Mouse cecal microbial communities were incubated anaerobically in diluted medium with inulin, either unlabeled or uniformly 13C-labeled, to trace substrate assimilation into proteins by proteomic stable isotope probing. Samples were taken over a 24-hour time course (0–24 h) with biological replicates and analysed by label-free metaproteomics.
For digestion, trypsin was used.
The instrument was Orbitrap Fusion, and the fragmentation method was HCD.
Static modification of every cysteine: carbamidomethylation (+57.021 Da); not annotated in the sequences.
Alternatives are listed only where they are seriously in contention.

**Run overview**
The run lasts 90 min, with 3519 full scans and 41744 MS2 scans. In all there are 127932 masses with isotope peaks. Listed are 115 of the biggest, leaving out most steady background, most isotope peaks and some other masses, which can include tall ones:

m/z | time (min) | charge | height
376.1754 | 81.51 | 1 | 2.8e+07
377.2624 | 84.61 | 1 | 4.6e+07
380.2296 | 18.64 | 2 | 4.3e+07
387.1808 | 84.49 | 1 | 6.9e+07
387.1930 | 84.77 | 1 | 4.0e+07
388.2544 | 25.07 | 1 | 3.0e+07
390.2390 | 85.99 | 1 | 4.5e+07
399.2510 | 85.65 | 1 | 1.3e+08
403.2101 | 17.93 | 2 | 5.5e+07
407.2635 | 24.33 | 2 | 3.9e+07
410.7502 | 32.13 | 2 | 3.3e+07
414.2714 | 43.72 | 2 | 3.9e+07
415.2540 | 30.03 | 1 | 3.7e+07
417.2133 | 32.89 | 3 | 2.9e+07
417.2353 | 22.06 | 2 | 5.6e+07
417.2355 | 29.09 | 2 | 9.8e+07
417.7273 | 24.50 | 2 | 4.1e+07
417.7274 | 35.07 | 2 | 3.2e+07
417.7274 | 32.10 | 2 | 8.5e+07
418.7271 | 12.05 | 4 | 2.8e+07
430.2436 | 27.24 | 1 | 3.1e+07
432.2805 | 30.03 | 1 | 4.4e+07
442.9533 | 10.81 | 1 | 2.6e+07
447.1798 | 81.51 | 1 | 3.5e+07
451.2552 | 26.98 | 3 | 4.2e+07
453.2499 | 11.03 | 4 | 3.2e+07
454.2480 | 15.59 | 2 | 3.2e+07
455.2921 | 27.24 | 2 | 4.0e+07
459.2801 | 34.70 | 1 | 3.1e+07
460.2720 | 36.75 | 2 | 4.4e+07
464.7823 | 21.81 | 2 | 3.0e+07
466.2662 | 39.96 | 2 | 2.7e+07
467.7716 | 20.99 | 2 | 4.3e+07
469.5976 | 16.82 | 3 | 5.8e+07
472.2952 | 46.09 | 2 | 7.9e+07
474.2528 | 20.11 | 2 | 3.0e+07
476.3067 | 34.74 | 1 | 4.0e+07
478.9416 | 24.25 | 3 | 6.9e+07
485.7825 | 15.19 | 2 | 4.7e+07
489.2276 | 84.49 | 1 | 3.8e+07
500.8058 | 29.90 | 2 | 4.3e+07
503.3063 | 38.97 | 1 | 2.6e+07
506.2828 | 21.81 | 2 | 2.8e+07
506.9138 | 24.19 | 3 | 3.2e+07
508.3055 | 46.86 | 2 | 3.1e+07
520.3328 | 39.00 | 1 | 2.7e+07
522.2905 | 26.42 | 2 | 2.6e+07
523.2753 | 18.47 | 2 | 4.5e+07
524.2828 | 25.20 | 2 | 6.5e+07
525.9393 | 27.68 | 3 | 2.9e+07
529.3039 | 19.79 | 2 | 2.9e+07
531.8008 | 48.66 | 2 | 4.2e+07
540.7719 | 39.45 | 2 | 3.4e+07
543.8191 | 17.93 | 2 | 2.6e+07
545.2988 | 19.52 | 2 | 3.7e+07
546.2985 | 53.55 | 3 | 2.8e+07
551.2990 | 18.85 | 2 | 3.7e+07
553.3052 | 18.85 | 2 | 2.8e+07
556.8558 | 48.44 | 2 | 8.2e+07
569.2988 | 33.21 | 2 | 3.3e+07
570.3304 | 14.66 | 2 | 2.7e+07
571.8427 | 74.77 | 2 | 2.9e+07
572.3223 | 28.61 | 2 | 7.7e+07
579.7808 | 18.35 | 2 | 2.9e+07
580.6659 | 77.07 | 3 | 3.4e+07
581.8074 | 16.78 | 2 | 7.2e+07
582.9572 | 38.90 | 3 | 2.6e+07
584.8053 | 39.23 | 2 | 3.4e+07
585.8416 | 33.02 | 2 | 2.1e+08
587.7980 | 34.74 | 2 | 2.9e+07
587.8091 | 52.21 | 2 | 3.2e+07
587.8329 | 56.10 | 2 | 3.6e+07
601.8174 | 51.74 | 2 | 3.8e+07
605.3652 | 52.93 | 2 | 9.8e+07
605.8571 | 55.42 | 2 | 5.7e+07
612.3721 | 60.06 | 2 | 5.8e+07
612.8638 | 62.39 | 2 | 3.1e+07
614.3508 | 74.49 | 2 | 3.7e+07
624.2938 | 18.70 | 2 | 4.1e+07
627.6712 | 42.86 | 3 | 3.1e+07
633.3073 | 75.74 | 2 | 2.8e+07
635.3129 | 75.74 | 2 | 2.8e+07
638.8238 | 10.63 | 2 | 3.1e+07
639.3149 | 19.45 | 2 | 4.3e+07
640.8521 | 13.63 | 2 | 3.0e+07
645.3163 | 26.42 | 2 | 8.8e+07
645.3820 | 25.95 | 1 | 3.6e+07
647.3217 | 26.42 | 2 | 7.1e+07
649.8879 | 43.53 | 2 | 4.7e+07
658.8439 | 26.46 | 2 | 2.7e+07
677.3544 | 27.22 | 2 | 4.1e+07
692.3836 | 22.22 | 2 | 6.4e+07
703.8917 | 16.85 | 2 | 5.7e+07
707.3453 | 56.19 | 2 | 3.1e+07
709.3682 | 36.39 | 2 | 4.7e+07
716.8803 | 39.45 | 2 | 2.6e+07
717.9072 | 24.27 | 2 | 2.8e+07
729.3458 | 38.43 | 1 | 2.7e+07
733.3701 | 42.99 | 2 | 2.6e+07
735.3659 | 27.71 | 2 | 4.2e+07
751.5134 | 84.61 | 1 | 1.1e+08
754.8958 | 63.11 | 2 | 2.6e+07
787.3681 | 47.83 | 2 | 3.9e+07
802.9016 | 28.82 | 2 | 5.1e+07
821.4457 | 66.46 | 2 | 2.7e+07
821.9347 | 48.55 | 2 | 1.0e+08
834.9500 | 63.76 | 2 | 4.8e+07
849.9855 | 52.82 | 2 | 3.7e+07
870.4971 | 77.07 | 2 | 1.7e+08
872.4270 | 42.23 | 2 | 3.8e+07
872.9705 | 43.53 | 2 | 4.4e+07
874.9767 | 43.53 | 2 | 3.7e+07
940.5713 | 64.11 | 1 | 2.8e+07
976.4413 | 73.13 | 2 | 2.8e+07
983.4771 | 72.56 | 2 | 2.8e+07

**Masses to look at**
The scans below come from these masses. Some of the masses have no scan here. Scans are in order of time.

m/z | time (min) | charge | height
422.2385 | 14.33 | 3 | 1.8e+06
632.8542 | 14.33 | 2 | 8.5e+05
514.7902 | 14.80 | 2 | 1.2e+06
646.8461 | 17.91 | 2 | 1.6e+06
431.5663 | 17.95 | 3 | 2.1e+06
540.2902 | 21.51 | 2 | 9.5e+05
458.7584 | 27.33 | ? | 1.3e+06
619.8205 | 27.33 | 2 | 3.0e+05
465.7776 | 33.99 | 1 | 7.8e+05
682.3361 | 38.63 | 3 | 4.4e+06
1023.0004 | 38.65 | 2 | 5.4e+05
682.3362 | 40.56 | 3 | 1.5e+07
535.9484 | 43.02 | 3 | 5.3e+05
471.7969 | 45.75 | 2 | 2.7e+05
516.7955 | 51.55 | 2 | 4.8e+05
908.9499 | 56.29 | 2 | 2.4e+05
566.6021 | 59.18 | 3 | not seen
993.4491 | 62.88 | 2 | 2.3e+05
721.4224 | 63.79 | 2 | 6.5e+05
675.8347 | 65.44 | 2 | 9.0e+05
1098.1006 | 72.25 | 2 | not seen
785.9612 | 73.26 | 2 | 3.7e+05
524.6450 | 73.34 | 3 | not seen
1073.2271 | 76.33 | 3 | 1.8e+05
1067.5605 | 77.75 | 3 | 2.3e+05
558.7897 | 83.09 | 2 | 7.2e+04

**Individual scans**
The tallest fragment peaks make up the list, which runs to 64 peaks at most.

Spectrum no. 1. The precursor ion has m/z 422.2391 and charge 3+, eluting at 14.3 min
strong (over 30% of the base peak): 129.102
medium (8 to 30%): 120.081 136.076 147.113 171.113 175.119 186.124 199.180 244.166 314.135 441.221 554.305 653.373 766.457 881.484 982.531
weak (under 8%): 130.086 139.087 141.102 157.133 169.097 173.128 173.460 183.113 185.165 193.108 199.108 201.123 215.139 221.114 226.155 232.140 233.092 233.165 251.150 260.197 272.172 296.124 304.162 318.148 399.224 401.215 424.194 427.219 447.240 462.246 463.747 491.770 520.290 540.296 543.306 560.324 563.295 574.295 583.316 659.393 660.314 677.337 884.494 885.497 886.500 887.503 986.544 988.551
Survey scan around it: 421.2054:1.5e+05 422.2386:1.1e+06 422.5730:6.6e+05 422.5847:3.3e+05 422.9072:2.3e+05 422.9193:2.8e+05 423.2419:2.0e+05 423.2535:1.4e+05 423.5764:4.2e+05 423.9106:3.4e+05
Interpreted peaks:
b(2)-NH3+	169.097
y(1)+	175.119
b(2)+	186.124
y(3)++	221.114
internal PTD-H2O	296.124
y(2)+	304.162
internal PTD	314.135
y(3)-NH3+	424.194
internal PTDI	427.219
y(3)+	441.221
y(8)++	491.770
y(9)++	540.296
y(4)+	554.305
y(5)+	653.373
y(6)+	766.457
y(7)+	881.484
y(8)+	982.531
What it could be: {"GKPTDIVLHER": "99%"}

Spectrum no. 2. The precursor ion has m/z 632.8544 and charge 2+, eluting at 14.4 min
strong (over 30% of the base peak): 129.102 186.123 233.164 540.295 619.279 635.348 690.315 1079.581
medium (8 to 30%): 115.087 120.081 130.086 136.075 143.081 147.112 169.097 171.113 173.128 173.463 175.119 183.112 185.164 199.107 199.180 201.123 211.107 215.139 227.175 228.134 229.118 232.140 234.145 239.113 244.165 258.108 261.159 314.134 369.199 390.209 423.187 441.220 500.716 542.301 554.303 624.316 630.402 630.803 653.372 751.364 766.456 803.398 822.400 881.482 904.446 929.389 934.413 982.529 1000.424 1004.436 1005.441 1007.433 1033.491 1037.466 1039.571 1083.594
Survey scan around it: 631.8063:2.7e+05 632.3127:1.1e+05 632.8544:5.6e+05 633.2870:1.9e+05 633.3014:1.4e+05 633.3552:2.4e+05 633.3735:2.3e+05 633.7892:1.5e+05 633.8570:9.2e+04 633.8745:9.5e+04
The same neutral mass as scan 1, at another charge and at about the same time. The peaks in common include scan 1's y(1)+, y(3)+, y(4)+, y(5)+, y(6)+, y(7)+, y(8)+ and y(9)++.
Interpreted peaks:
b(2)-NH3+	169.097
y(1)+	175.119
b(2)+	186.123
internal PTD	314.134
y(3)+	441.220
y(9)++	540.295
y(4)+	554.303
y(5)+	653.372
y(6)+	766.456
y(7)+	881.482
y(8)+	982.529
y(9)+	1079.581
What it could be: {"GKPTDIVLHER": "99%"}

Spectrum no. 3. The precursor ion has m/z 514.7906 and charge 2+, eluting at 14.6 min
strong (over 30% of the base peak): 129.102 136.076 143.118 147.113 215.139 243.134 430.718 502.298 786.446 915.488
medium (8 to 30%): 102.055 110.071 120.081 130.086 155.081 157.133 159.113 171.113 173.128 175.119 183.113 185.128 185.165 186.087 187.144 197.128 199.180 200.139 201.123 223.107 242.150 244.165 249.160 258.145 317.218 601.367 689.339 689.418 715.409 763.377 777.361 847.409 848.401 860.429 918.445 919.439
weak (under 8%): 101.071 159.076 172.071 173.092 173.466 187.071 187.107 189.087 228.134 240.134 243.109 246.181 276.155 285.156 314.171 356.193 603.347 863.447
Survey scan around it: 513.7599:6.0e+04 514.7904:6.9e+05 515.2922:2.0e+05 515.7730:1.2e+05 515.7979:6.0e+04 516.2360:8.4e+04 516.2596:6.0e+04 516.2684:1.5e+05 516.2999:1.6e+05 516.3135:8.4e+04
Interpreted peaks:
immonium Q	101.071
immonium E	102.055
y(1)-H2O+	129.102
y(1)-NH3+	130.086
y(1)+	147.113
a(2)+	215.139
b(2)+	243.134
y(2)+	246.181
internal ANV	285.156
b(3)+	314.171
y(3)+	317.218
internal VGQA	356.193
y(5)+	502.298
y(6)+	601.367
y(7)+	715.409
y(8)+	786.446
y(9)+	915.488
What it could be: {"IEANVGQAVK": "99%"}

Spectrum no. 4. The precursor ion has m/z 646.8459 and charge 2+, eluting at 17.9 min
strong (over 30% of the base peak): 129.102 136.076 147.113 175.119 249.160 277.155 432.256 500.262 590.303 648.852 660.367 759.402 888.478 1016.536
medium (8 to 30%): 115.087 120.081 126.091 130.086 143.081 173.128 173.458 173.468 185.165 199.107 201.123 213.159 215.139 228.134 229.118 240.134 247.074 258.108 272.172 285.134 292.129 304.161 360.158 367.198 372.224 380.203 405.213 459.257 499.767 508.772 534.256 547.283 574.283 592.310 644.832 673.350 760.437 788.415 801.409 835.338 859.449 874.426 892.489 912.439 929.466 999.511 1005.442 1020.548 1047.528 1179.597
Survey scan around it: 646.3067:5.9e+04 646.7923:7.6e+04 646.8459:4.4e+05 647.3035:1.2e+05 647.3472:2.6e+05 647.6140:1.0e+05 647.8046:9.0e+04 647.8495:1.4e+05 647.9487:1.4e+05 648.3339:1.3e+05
Interpreted peaks:
immonium Y	136.076
y(1)+	175.119
internal VL-CO	185.165
internal EV-CO	201.123
internal VL	213.159
internal EV	229.118
a(2)+	249.160
internal QE	258.108
b(2)+	277.155
internal YQ	292.129
y(2)+	304.161
b(3)+	405.213
y(3)+	432.256
y(8)-H2O++	499.767
y(8)-NH3++	500.262
y(8)++	508.772
b(4)+	534.256
y(4)+	547.283
y(9)++	590.303
y(5)+	660.367
y(7)+	888.478
y(8)-NH3+	999.511
y(8)+	1016.536
y(9)+	1179.597
What it could be: {"IYQEVLDKER": "99%"}

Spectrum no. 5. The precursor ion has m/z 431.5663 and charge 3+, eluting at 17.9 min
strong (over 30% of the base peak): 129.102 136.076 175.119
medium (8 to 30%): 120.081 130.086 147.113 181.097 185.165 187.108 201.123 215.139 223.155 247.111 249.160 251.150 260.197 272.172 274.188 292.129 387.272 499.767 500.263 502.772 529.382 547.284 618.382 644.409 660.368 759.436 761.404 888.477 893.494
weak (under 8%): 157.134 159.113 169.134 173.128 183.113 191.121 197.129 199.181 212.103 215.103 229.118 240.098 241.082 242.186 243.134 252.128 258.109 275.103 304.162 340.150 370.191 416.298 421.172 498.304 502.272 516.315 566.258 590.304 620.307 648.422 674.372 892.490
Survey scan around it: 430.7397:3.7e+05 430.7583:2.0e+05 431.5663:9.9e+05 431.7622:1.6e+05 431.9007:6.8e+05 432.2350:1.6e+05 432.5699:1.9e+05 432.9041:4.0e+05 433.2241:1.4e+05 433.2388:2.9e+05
Same neutral mass as scan 4, at another charge and at about the same time. The peaks in common include that scan's y(1)+, y(2)+, y(4)+, y(5)+, y(7)+ and y(9)++.
Interpreted peaks:
immonium Y	136.076
y(1)+	175.119
a(2)+	249.160
y(2)+	304.162
internal YQE	421.172
y(8)-H2O++	499.767
y(8)-NH3++	500.263
y(4)+	547.284
y(9)++	590.304
y(5)+	660.368
y(6)+	759.436
y(7)+	888.477
What it could be: {"IYQEVLDKER": "99%"}

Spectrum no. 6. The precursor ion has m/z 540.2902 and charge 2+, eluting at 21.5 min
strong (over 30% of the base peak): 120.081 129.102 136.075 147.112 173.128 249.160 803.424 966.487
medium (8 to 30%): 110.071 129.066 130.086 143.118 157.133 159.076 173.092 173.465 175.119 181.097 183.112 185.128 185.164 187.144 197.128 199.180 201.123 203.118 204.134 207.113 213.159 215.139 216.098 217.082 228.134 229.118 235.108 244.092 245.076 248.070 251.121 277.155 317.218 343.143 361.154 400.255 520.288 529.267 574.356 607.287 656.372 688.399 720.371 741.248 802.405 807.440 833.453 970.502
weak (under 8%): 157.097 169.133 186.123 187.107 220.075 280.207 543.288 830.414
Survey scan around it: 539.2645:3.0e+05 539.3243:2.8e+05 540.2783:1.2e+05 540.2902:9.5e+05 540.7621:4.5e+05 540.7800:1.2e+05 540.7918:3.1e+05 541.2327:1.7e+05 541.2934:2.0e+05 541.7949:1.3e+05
Interpreted peaks:
y(1)-H2O+	129.102
y(1)-NH3+	130.086
immonium Y	136.075
y(1)+	147.112
a(2)+	249.160
b(2)+	277.155
y(3)+	317.218
y(6)+	574.356
y(7)+	688.399
y(8)+	803.424
y(9)+	966.487
What it could be: {"IYDNGTVGLK": "95%"}

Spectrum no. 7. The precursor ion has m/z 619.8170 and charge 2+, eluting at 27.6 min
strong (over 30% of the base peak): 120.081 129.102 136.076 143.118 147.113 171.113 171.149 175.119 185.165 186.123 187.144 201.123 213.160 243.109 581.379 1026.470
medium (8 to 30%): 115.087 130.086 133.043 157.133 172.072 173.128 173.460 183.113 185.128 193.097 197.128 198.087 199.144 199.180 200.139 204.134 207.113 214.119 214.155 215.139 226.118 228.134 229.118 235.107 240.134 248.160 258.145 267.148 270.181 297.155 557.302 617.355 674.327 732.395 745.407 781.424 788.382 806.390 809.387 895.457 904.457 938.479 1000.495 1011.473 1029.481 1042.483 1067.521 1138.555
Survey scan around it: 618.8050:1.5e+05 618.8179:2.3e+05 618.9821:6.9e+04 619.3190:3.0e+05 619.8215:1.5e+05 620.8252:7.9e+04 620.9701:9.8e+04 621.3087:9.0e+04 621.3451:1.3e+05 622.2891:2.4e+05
Interpreted peaks:
y(1)-H2O+	129.102
y(1)-NH3+	130.086
immonium Y	136.076
y(1)+	147.113
a(2)+	185.165
y(2)-H2O+	186.123
y(2)+	204.134
b(2)+	213.160
b(3)+	270.181
y(8)-H2O+	788.382
y(8)+	806.390
y(10)+	1026.470
What it could be: {"VIGYGTISEDGK": "90%"}

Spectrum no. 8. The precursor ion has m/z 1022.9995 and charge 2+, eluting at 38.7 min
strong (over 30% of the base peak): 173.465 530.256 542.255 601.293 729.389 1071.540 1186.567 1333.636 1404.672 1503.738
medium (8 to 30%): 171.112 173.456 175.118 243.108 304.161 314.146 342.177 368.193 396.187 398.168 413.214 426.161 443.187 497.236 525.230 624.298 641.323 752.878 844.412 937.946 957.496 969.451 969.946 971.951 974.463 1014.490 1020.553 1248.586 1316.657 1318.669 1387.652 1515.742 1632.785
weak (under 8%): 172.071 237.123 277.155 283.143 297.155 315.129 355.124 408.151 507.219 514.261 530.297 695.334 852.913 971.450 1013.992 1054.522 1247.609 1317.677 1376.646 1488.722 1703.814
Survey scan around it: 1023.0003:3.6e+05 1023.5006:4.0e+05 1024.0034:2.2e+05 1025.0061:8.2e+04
Interpreted peaks:
b(2)+	171.112
internal GN	172.071
y(1)+	175.118
internal AGN	243.108
y(2)+	304.161
internal AGNA	314.146
internal NAE	315.129
b(4)+	342.177
b(5)-NH3+	396.187
b(5)+	413.214
a(6)+	514.261
b(6)-NH3+	525.230
y(4)+	530.256
b(6)+	542.255
y(5)+	601.293
b(7)-NH3+	624.298
b(7)+	641.323
b(8)-NH3+	695.334
y(6)+	729.389
y(7)+	844.412
y(17)++	937.946
y(8)+	957.496
b(10)+	974.463
p-H2O++	1013.992
p-NH3++	1014.490
y(9)-NH3+	1054.522
y(9)+	1071.540
y(10)+	1186.567
y(11)+	1333.636
y(12)-NH3+	1387.652
y(12)+	1404.672
y(13)+	1503.738
b(15)+	1515.742
y(14)+	1632.785
y(15)+	1703.814
What it could be: {"VAGNAEVAFDNIDKAPEER": "99%"}

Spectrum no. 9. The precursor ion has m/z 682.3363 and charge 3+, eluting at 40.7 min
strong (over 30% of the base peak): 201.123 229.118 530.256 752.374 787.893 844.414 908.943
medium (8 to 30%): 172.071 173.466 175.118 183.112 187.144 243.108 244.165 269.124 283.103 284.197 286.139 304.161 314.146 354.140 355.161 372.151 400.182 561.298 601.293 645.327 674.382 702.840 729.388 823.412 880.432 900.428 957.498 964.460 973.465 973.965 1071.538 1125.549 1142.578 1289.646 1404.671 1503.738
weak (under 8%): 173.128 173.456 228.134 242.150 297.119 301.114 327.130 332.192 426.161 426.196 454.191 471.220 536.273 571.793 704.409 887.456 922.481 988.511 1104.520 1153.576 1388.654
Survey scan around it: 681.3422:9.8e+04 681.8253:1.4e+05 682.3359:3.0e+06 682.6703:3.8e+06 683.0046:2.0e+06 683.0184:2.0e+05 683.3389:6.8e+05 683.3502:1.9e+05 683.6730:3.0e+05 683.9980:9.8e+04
Same neutral mass as scan 8, in a different charge state, but 2 min later. Recurring here: scan 8's y(4)+, y(5)+, y(6)+, y(7)+, y(8)+, y(9)+, y(12)+ and y(13)+.
Interpreted peaks:
y(1)+	175.118
b(3)+	228.134
internal AGN	243.108
y(2)+	304.161
internal AGNA	314.146
internal GNAE	372.151
y(4)+	530.256
y(9)++	536.273
y(5)+	601.293
y(12)++	702.840
y(6)+	729.388
y(13)++	752.374
y(7)+	844.414
y(16)-H2O++	900.428
y(8)+	957.498
y(18)-H2O++	964.460
y(18)++	973.465
y(18)++ isotope	973.965
y(9)+	1071.538
y(12)+	1404.671
y(13)+	1503.738
What it could be: {"VAGNAEVAFDNIDKAPEER": "75%", "VAGNEAVAFDNIDKAPEER": "20%"}

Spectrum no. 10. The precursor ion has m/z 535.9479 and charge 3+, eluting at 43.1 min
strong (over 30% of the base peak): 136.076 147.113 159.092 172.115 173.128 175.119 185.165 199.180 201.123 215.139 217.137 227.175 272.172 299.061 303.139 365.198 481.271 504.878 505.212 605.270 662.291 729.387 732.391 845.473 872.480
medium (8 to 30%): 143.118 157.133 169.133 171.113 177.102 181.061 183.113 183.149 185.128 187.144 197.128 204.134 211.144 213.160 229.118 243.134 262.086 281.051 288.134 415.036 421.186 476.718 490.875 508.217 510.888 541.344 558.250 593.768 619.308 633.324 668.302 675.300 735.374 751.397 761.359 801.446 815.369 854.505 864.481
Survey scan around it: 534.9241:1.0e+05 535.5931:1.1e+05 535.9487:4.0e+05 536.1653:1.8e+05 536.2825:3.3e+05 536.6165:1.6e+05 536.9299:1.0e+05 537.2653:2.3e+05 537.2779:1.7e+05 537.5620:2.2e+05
Interpreted peaks:
y(1)+	147.113
y(2)+	204.134
y(6)++	303.139
y(4)+	421.186
y(5)+	508.217
y(6)+	605.270
b(5)+	633.324
y(7)+	662.291
b(6)+	732.391
y(8)+	761.359
b(7)+	845.473
What it could be: {"DKEFIVLVGPSGCGK": "50%", "DKEFLVLVGPSGCGK": "50%"}

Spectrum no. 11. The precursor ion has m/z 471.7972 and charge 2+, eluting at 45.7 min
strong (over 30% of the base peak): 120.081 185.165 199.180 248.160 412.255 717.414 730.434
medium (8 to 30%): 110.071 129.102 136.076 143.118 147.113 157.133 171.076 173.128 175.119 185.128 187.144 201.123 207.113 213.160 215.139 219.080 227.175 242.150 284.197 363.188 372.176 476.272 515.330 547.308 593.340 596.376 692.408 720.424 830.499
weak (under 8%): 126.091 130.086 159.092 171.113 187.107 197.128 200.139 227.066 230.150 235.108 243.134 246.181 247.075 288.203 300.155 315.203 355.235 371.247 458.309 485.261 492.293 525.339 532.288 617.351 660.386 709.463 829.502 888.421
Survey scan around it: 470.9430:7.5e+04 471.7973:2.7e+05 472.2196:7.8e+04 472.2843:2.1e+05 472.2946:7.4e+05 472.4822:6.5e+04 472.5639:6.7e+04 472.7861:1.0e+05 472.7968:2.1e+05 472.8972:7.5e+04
Interpreted peaks:
y(1)-H2O+	129.102
y(1)-NH3+	130.086
y(1)+	147.113
a(2)+	199.180
b(2)+	227.175
y(2)+	246.181
y(5)+	617.351
y(7)+	829.502
What it could be: {"LLVEEIVK": "35%", "LLVEELVK": "35%"}
Probable second peptide in the scan: FSIALPPAK, 2+, precursor 472.28. Ions: b(2)+ 235.108, y(3)+ 315.203, y(4)+ 412.255, y(5)+ 525.339, y(6)+ 596.376, y(7)+ 709.463

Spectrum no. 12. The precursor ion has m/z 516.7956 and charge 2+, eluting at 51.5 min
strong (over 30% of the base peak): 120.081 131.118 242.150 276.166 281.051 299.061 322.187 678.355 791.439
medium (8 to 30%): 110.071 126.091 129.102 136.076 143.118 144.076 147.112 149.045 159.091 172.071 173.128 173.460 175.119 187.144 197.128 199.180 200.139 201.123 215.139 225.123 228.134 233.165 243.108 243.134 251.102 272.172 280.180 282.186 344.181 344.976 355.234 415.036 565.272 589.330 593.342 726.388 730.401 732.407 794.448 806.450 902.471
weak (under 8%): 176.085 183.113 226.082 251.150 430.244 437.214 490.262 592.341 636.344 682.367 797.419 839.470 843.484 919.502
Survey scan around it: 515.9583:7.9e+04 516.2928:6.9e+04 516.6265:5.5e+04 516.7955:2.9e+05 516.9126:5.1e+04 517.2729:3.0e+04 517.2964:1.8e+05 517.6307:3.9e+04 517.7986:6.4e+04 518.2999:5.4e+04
Interpreted peaks:
immonium F	120.081
y(1)+	175.119
b(2)-NH3+	225.123
b(2)+	242.150
y(2)+	322.187
b(3)+	355.234
y(3)+	437.214
y(4)+	565.272
y(5)+	678.355
y(6)+	791.439
y(7)-NH3+	902.471
y(7)+	919.502
What it could be: {"LQLLQDFR": "99%"}

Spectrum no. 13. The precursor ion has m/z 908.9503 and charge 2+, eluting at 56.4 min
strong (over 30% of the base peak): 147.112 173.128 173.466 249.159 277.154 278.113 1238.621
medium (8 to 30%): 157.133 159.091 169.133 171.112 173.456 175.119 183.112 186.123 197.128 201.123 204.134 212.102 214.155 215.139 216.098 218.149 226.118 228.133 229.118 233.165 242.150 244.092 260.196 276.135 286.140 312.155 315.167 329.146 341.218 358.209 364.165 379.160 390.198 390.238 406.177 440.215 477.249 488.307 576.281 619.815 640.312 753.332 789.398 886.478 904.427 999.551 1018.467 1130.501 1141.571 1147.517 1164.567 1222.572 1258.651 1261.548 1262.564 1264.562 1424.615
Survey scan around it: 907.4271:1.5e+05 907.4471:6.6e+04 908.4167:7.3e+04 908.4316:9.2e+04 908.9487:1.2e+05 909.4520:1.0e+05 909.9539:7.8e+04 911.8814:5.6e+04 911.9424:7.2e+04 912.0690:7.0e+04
Interpreted peaks:
y(1)+	147.112
a(2)+	173.128
b(2)-H2O+	183.112
y(2)-H2O+	186.123
b(2)+	201.123
y(2)+	204.134
y(3)+	364.165
internal YNT	379.160
internal IYI	390.238
y(4)+	477.249
y(11)++	619.815
y(5)+	640.312
y(10)+	1141.571
y(11)+	1238.621
What it could be: {"SLYNTPPAYGIYICGK": "99%"}

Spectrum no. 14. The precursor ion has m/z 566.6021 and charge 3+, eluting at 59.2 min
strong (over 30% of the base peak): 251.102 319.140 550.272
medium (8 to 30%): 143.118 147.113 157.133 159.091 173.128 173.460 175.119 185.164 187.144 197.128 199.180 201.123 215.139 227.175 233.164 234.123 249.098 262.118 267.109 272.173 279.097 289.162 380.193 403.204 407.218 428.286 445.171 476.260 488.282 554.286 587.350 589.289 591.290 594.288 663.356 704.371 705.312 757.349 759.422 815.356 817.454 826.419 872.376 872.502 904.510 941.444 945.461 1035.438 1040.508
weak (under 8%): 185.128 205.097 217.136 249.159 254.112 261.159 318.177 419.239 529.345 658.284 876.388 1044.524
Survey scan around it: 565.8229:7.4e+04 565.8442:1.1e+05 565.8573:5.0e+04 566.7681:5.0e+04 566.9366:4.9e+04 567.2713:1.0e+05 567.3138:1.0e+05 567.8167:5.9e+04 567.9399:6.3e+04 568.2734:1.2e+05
Interpreted peaks:
y(1)+	175.119
a(2)+	251.102
b(2)+	279.097
y(2)+	289.162
internal LEH	380.193
y(3)+	403.204
y(4)+	550.272
y(9)++	589.289
b(5)+	658.284
y(5)+	663.356
b(6)+	757.349
y(6)+	826.419
b(7)+	872.376
y(7)+	941.444
b(8)+	1035.438
y(8)+	1040.508
What it could be: {"DYLEHVDYIFNNR": "99%"}

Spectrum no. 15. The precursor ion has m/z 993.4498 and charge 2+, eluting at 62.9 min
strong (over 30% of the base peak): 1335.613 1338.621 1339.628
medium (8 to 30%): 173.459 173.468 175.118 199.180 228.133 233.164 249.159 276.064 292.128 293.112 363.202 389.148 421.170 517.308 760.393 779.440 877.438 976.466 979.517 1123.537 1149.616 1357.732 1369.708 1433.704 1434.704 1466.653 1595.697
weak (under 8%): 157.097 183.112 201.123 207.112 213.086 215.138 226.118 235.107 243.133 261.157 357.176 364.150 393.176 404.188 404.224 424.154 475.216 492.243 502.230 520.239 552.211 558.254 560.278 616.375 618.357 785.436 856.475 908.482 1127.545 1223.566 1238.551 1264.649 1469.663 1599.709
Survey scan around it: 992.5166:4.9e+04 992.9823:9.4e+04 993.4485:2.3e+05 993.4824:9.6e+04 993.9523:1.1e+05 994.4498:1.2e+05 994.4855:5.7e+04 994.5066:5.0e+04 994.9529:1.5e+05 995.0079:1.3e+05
Interpreted peaks:
b(2)+	157.097
y(1)+	175.118
b(3)+	228.133
internal GAY	292.128
internal AYE	364.150
y(3)+	404.188
internal GAYE	421.170
internal YEM	424.154
a(5)+	492.243
b(5)-H2O+	502.230
b(5)+	520.239
y(5)+	560.278
y(7)+	760.393
y(9)+	976.466
y(10)+	1123.537
y(11)+	1238.551
y(12)+	1335.613
y(13)+	1466.653
y(14)+	1595.697
What it could be: {"VGAYEMPDFSESLGVNDR": "99%"}

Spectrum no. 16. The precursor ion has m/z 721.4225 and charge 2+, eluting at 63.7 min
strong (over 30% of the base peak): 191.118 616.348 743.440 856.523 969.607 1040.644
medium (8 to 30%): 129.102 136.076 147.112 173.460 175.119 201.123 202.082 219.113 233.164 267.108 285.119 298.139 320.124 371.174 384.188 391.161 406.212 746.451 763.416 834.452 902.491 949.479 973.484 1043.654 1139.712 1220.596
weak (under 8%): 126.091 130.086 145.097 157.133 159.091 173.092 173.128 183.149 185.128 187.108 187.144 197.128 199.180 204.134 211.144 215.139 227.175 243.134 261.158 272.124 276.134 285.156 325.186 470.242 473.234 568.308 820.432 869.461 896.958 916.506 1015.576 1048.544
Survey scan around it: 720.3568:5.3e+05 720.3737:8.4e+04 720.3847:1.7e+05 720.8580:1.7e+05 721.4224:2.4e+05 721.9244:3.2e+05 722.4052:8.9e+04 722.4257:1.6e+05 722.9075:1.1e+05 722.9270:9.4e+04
Interpreted peaks:
y(1)+	175.119
b(2)+	202.082
b(3)-H2O+	285.119
b(4)-H2O+	384.188
b(5)+	473.234
b(6)-H2O+	568.308
y(7)+	743.440
y(8)+	856.523
y(9)+	969.607
y(10)+	1040.644
y(11)+	1139.712
What it could be: {"NSTVALIPASILSR": "99%"}

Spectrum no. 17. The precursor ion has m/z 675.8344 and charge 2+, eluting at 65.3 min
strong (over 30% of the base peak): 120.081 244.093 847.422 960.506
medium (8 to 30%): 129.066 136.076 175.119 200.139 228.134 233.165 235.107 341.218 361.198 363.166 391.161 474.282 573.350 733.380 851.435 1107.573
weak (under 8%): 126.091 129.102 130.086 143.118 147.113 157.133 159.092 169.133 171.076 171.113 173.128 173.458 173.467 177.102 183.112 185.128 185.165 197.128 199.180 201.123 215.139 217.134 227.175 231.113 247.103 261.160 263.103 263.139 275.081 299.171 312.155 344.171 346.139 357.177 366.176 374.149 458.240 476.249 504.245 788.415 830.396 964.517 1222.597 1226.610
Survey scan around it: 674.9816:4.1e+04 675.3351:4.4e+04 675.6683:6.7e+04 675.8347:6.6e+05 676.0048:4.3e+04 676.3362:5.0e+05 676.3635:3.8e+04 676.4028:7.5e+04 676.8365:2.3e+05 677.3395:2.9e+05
Interpreted peaks:
immonium F	120.081
b(2)+	129.066
immonium W	159.092
y(1)+	175.119
internal IN-CO	200.139
internal IN	228.134
internal FI-CO	233.165
internal DF-CO	235.107
b(3)+	244.093
internal FI	261.160
internal DF	263.103
internal NC	275.081
y(2)-NH3+	344.171
y(2)+	361.198
a(4)+	363.166
internal NCV	374.149
b(4)+	391.161
y(3)+	474.282
a(5)+	476.249
b(5)+	504.245
y(4)+	573.350
y(5)+	733.380
y(6)-NH3+	830.396
y(6)+	847.422
y(7)+	960.506
y(8)+	1107.573
y(9)+	1222.597
What it could be: {"GADFINCVIWR": "99%"}

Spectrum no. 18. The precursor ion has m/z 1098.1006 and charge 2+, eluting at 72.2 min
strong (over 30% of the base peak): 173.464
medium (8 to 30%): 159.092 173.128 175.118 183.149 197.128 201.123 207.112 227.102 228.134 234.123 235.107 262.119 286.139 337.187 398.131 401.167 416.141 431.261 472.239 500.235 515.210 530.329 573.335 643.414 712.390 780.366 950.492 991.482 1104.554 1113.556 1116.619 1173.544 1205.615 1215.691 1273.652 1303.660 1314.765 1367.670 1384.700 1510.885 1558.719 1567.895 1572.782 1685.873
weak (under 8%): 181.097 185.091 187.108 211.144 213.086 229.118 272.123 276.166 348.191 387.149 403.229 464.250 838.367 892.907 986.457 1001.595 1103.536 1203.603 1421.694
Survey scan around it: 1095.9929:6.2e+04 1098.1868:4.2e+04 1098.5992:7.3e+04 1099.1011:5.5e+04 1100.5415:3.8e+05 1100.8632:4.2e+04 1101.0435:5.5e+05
Interpreted peaks:
b(3)+	286.139
b(4)+	401.167
y(4)+	431.261
a(5)+	472.239
b(5)+	500.235
y(5)+	530.329
y(6)+	643.414
y(10)+	1001.595
y(11)+	1116.619
y(12)+	1215.691
y(13)+	1314.765
y(15)+	1510.885
y(16)+	1567.895
What it could be: {"GDIDVQGPVVVDTSAVIVGNIK": "99%"}

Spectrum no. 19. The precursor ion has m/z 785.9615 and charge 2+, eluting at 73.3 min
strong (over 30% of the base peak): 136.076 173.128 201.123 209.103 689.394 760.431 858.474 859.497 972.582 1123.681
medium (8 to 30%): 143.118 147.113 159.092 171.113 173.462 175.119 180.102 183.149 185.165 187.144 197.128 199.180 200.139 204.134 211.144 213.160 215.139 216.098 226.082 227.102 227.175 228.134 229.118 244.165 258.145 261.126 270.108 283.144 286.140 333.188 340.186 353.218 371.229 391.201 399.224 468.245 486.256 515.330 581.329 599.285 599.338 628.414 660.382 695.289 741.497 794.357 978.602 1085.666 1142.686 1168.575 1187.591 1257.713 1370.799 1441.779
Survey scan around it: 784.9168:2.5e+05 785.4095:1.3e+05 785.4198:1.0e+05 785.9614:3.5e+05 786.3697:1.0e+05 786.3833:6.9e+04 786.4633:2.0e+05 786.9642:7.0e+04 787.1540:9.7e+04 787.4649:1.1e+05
Interpreted peaks:
internal GI-CO	143.118
internal GI	171.113
a(2)+	173.128
y(1)+	175.119
internal VL-CO	185.165
internal II-CO	199.180
b(2)+	201.123
internal VL	213.160
internal AGS	216.098
internal II	227.175
internal VAG	228.134
internal LD	229.118
internal GSL	258.145
internal LDG	286.140
y(3)+	333.188
internal LVGT	371.229
internal LDGI	399.224
b(5)-H2O+	468.245
b(5)+	486.256
b(6)-H2O+	581.329
b(6)+	599.338
y(7)+	689.394
y(8)+	760.431
y(9)+	859.497
y(10)+	972.582
y(11)+	1085.666
y(12)+	1142.686
y(13)+	1257.713
y(14)+	1370.799
What it could be: {"TVLDGIIVAGSLVGTR": "99%"}

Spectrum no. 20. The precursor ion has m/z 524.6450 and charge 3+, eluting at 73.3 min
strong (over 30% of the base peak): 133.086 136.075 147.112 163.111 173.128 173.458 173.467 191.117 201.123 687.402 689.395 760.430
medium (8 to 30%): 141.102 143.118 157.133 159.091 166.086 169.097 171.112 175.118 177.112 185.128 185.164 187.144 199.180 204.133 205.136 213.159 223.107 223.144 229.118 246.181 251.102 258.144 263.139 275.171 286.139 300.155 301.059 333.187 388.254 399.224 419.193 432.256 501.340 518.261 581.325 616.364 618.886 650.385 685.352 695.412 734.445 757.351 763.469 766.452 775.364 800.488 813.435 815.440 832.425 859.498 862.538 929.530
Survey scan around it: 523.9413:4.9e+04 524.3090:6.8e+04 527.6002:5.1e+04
Interpreted peaks:
a(2)+	173.128
y(1)+	175.118
b(2)+	201.123
y(3)+	333.187
y(4)+	432.256
b(6)-H2O+	581.325
y(7)+	689.395
y(8)+	760.430
y(9)+	859.498
What it could be: {"TVLDGIIVAGSLVGTR via the M+1 peak": "90%"}

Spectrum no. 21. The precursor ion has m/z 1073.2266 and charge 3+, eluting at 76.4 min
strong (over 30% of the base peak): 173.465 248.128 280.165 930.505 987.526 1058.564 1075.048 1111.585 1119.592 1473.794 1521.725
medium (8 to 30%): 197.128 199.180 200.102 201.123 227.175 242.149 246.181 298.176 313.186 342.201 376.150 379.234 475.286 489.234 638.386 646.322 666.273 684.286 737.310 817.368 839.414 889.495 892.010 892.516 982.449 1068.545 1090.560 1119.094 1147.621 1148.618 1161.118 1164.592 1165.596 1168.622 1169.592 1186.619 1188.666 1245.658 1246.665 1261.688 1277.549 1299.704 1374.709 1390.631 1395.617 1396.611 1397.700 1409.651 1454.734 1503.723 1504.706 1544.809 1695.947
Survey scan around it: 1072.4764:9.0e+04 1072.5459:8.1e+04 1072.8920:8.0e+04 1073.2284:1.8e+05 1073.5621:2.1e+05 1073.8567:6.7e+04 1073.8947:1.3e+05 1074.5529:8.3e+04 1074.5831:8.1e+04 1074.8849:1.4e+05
Interpreted peaks:
y(2)+	246.181
internal TPV-H2O	280.165
internal TPV	298.176
internal LQA	313.186
y(4)+	475.286
internal PVTVLQ	638.386
b(6)+	646.322
y(8)+	930.505
y(9)+	987.526
y(10)+	1058.564
y(11)-H2O+	1168.622
y(11)-NH3+	1169.592
y(11)+	1186.619
y(12)+	1299.704
b(14)-H2O+	1503.723
b(14)-NH3+	1504.706
b(14)+	1521.725
y(16)+	1695.947
What it could be: {"VGM(ox)TQIFNEDGVLTPVTVLQAGPCVVTQVK via the M+1 peak": "90%"}

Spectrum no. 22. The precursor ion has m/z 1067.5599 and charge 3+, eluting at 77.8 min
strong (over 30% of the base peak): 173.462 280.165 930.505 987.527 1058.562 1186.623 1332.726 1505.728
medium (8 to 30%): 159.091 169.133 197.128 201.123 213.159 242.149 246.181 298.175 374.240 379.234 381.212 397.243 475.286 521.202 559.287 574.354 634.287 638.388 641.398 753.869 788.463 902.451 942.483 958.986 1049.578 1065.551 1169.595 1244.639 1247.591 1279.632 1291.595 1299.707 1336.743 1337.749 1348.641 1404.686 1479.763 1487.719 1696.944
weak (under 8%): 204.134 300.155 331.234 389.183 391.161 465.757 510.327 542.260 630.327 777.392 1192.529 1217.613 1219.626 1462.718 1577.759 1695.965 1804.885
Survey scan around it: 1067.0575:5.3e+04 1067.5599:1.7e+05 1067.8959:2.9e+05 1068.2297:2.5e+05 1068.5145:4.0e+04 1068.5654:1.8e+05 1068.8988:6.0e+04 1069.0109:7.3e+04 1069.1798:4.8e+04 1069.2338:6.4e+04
Interpreted peaks:
internal PV-CO	169.133
internal PV	197.128
internal VT	201.123
internal VL	213.159
internal QI	242.149
y(2)+	246.181
internal TPV-H2O	280.165
internal TPV	298.175
y(3)+	374.240
b(4)+	389.183
internal FNE	391.161
internal PVTV	397.243
y(8)++	465.757
y(4)+	475.286
internal PVTVL	510.327
y(5)+	574.354
b(6)+	630.327
internal PVTVLQ	638.388
b(7)+	777.392
y(8)+	930.505
y(9)+	987.527
y(10)+	1058.562
y(11)-NH3+	1169.595
y(11)+	1186.623
b(11)+	1192.529
b(12)+	1291.595
y(12)+	1299.707
b(13)+	1404.686
b(14)-H2O+	1487.719
b(14)+	1505.728
What it could be: {"VGMTQIFNEDGVLTPVTVLQAGPCVVTQVK": "99%"}

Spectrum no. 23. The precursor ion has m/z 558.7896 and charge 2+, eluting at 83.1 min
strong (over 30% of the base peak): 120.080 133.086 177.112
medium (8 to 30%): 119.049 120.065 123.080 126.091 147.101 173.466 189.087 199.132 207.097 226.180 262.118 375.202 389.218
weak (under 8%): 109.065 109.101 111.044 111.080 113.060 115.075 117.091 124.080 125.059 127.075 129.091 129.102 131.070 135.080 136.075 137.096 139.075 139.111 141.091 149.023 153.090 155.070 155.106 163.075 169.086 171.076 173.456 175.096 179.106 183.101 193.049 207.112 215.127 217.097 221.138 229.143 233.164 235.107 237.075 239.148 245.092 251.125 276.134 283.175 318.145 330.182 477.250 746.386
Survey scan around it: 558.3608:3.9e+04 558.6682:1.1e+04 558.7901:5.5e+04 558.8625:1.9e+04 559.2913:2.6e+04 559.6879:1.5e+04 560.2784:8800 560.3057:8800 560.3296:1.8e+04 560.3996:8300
Interpreted peaks:
y(1)+	120.065
immonium F	120.080
y(2)-H2O+	189.087
y(2)+	207.097
b(2)-NH3+	245.092
b(2)+	262.118
b(3)+	375.202
internal LFQ	389.218
b(6)-NH3+	746.386
What it could be: {"FNLFQLFST": "95%"}

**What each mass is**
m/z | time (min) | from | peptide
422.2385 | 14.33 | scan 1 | GKPTDIVLHER
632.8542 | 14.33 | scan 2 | GKPTDIVLHER
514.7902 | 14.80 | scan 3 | IEANVGQAVK
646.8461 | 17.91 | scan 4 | IYQEVLDKER
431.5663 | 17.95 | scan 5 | IYQEVLDKER
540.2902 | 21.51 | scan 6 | IYDNGTVGLK
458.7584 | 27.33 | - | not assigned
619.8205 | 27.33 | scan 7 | VIGYGTISEDGK
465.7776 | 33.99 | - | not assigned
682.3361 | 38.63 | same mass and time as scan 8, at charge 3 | VAGNAEVAFDNIDKAPEER
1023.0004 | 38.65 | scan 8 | VAGNAEVAFDNIDKAPEER
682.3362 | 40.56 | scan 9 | VAGNAEVAFDNIDKAPEER (uncertain)
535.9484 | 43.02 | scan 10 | DKEFIVLVGPSGCGK (I or L uncertain)
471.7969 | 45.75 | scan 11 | LLVEEIVK (only a guess)
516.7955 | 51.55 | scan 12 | LQLLQDFR
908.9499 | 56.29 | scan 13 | SLYNTPPAYGIYICGK
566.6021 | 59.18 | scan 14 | DYLEHVDYIFNNR
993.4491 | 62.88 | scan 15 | VGAYEMPDFSESLGVNDR
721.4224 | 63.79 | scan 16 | NSTVALIPASILSR
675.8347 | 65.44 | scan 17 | GADFINCVIWR
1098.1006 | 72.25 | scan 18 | GDIDVQGPVVVDTSAVIVGNIK
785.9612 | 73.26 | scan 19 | TVLDGIIVAGSLVGTR
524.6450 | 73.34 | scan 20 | TVLDGIIVAGSLVGTR via the M+1 peak
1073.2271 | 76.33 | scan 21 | VGM(ox)TQIFNEDGVLTPVTVLQAGPCVVTQVK via the M+1 peak
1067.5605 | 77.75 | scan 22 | VGMTQIFNEDGVLTPVTVLQAGPCVVTQVK
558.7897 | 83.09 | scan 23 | FNLFQLFST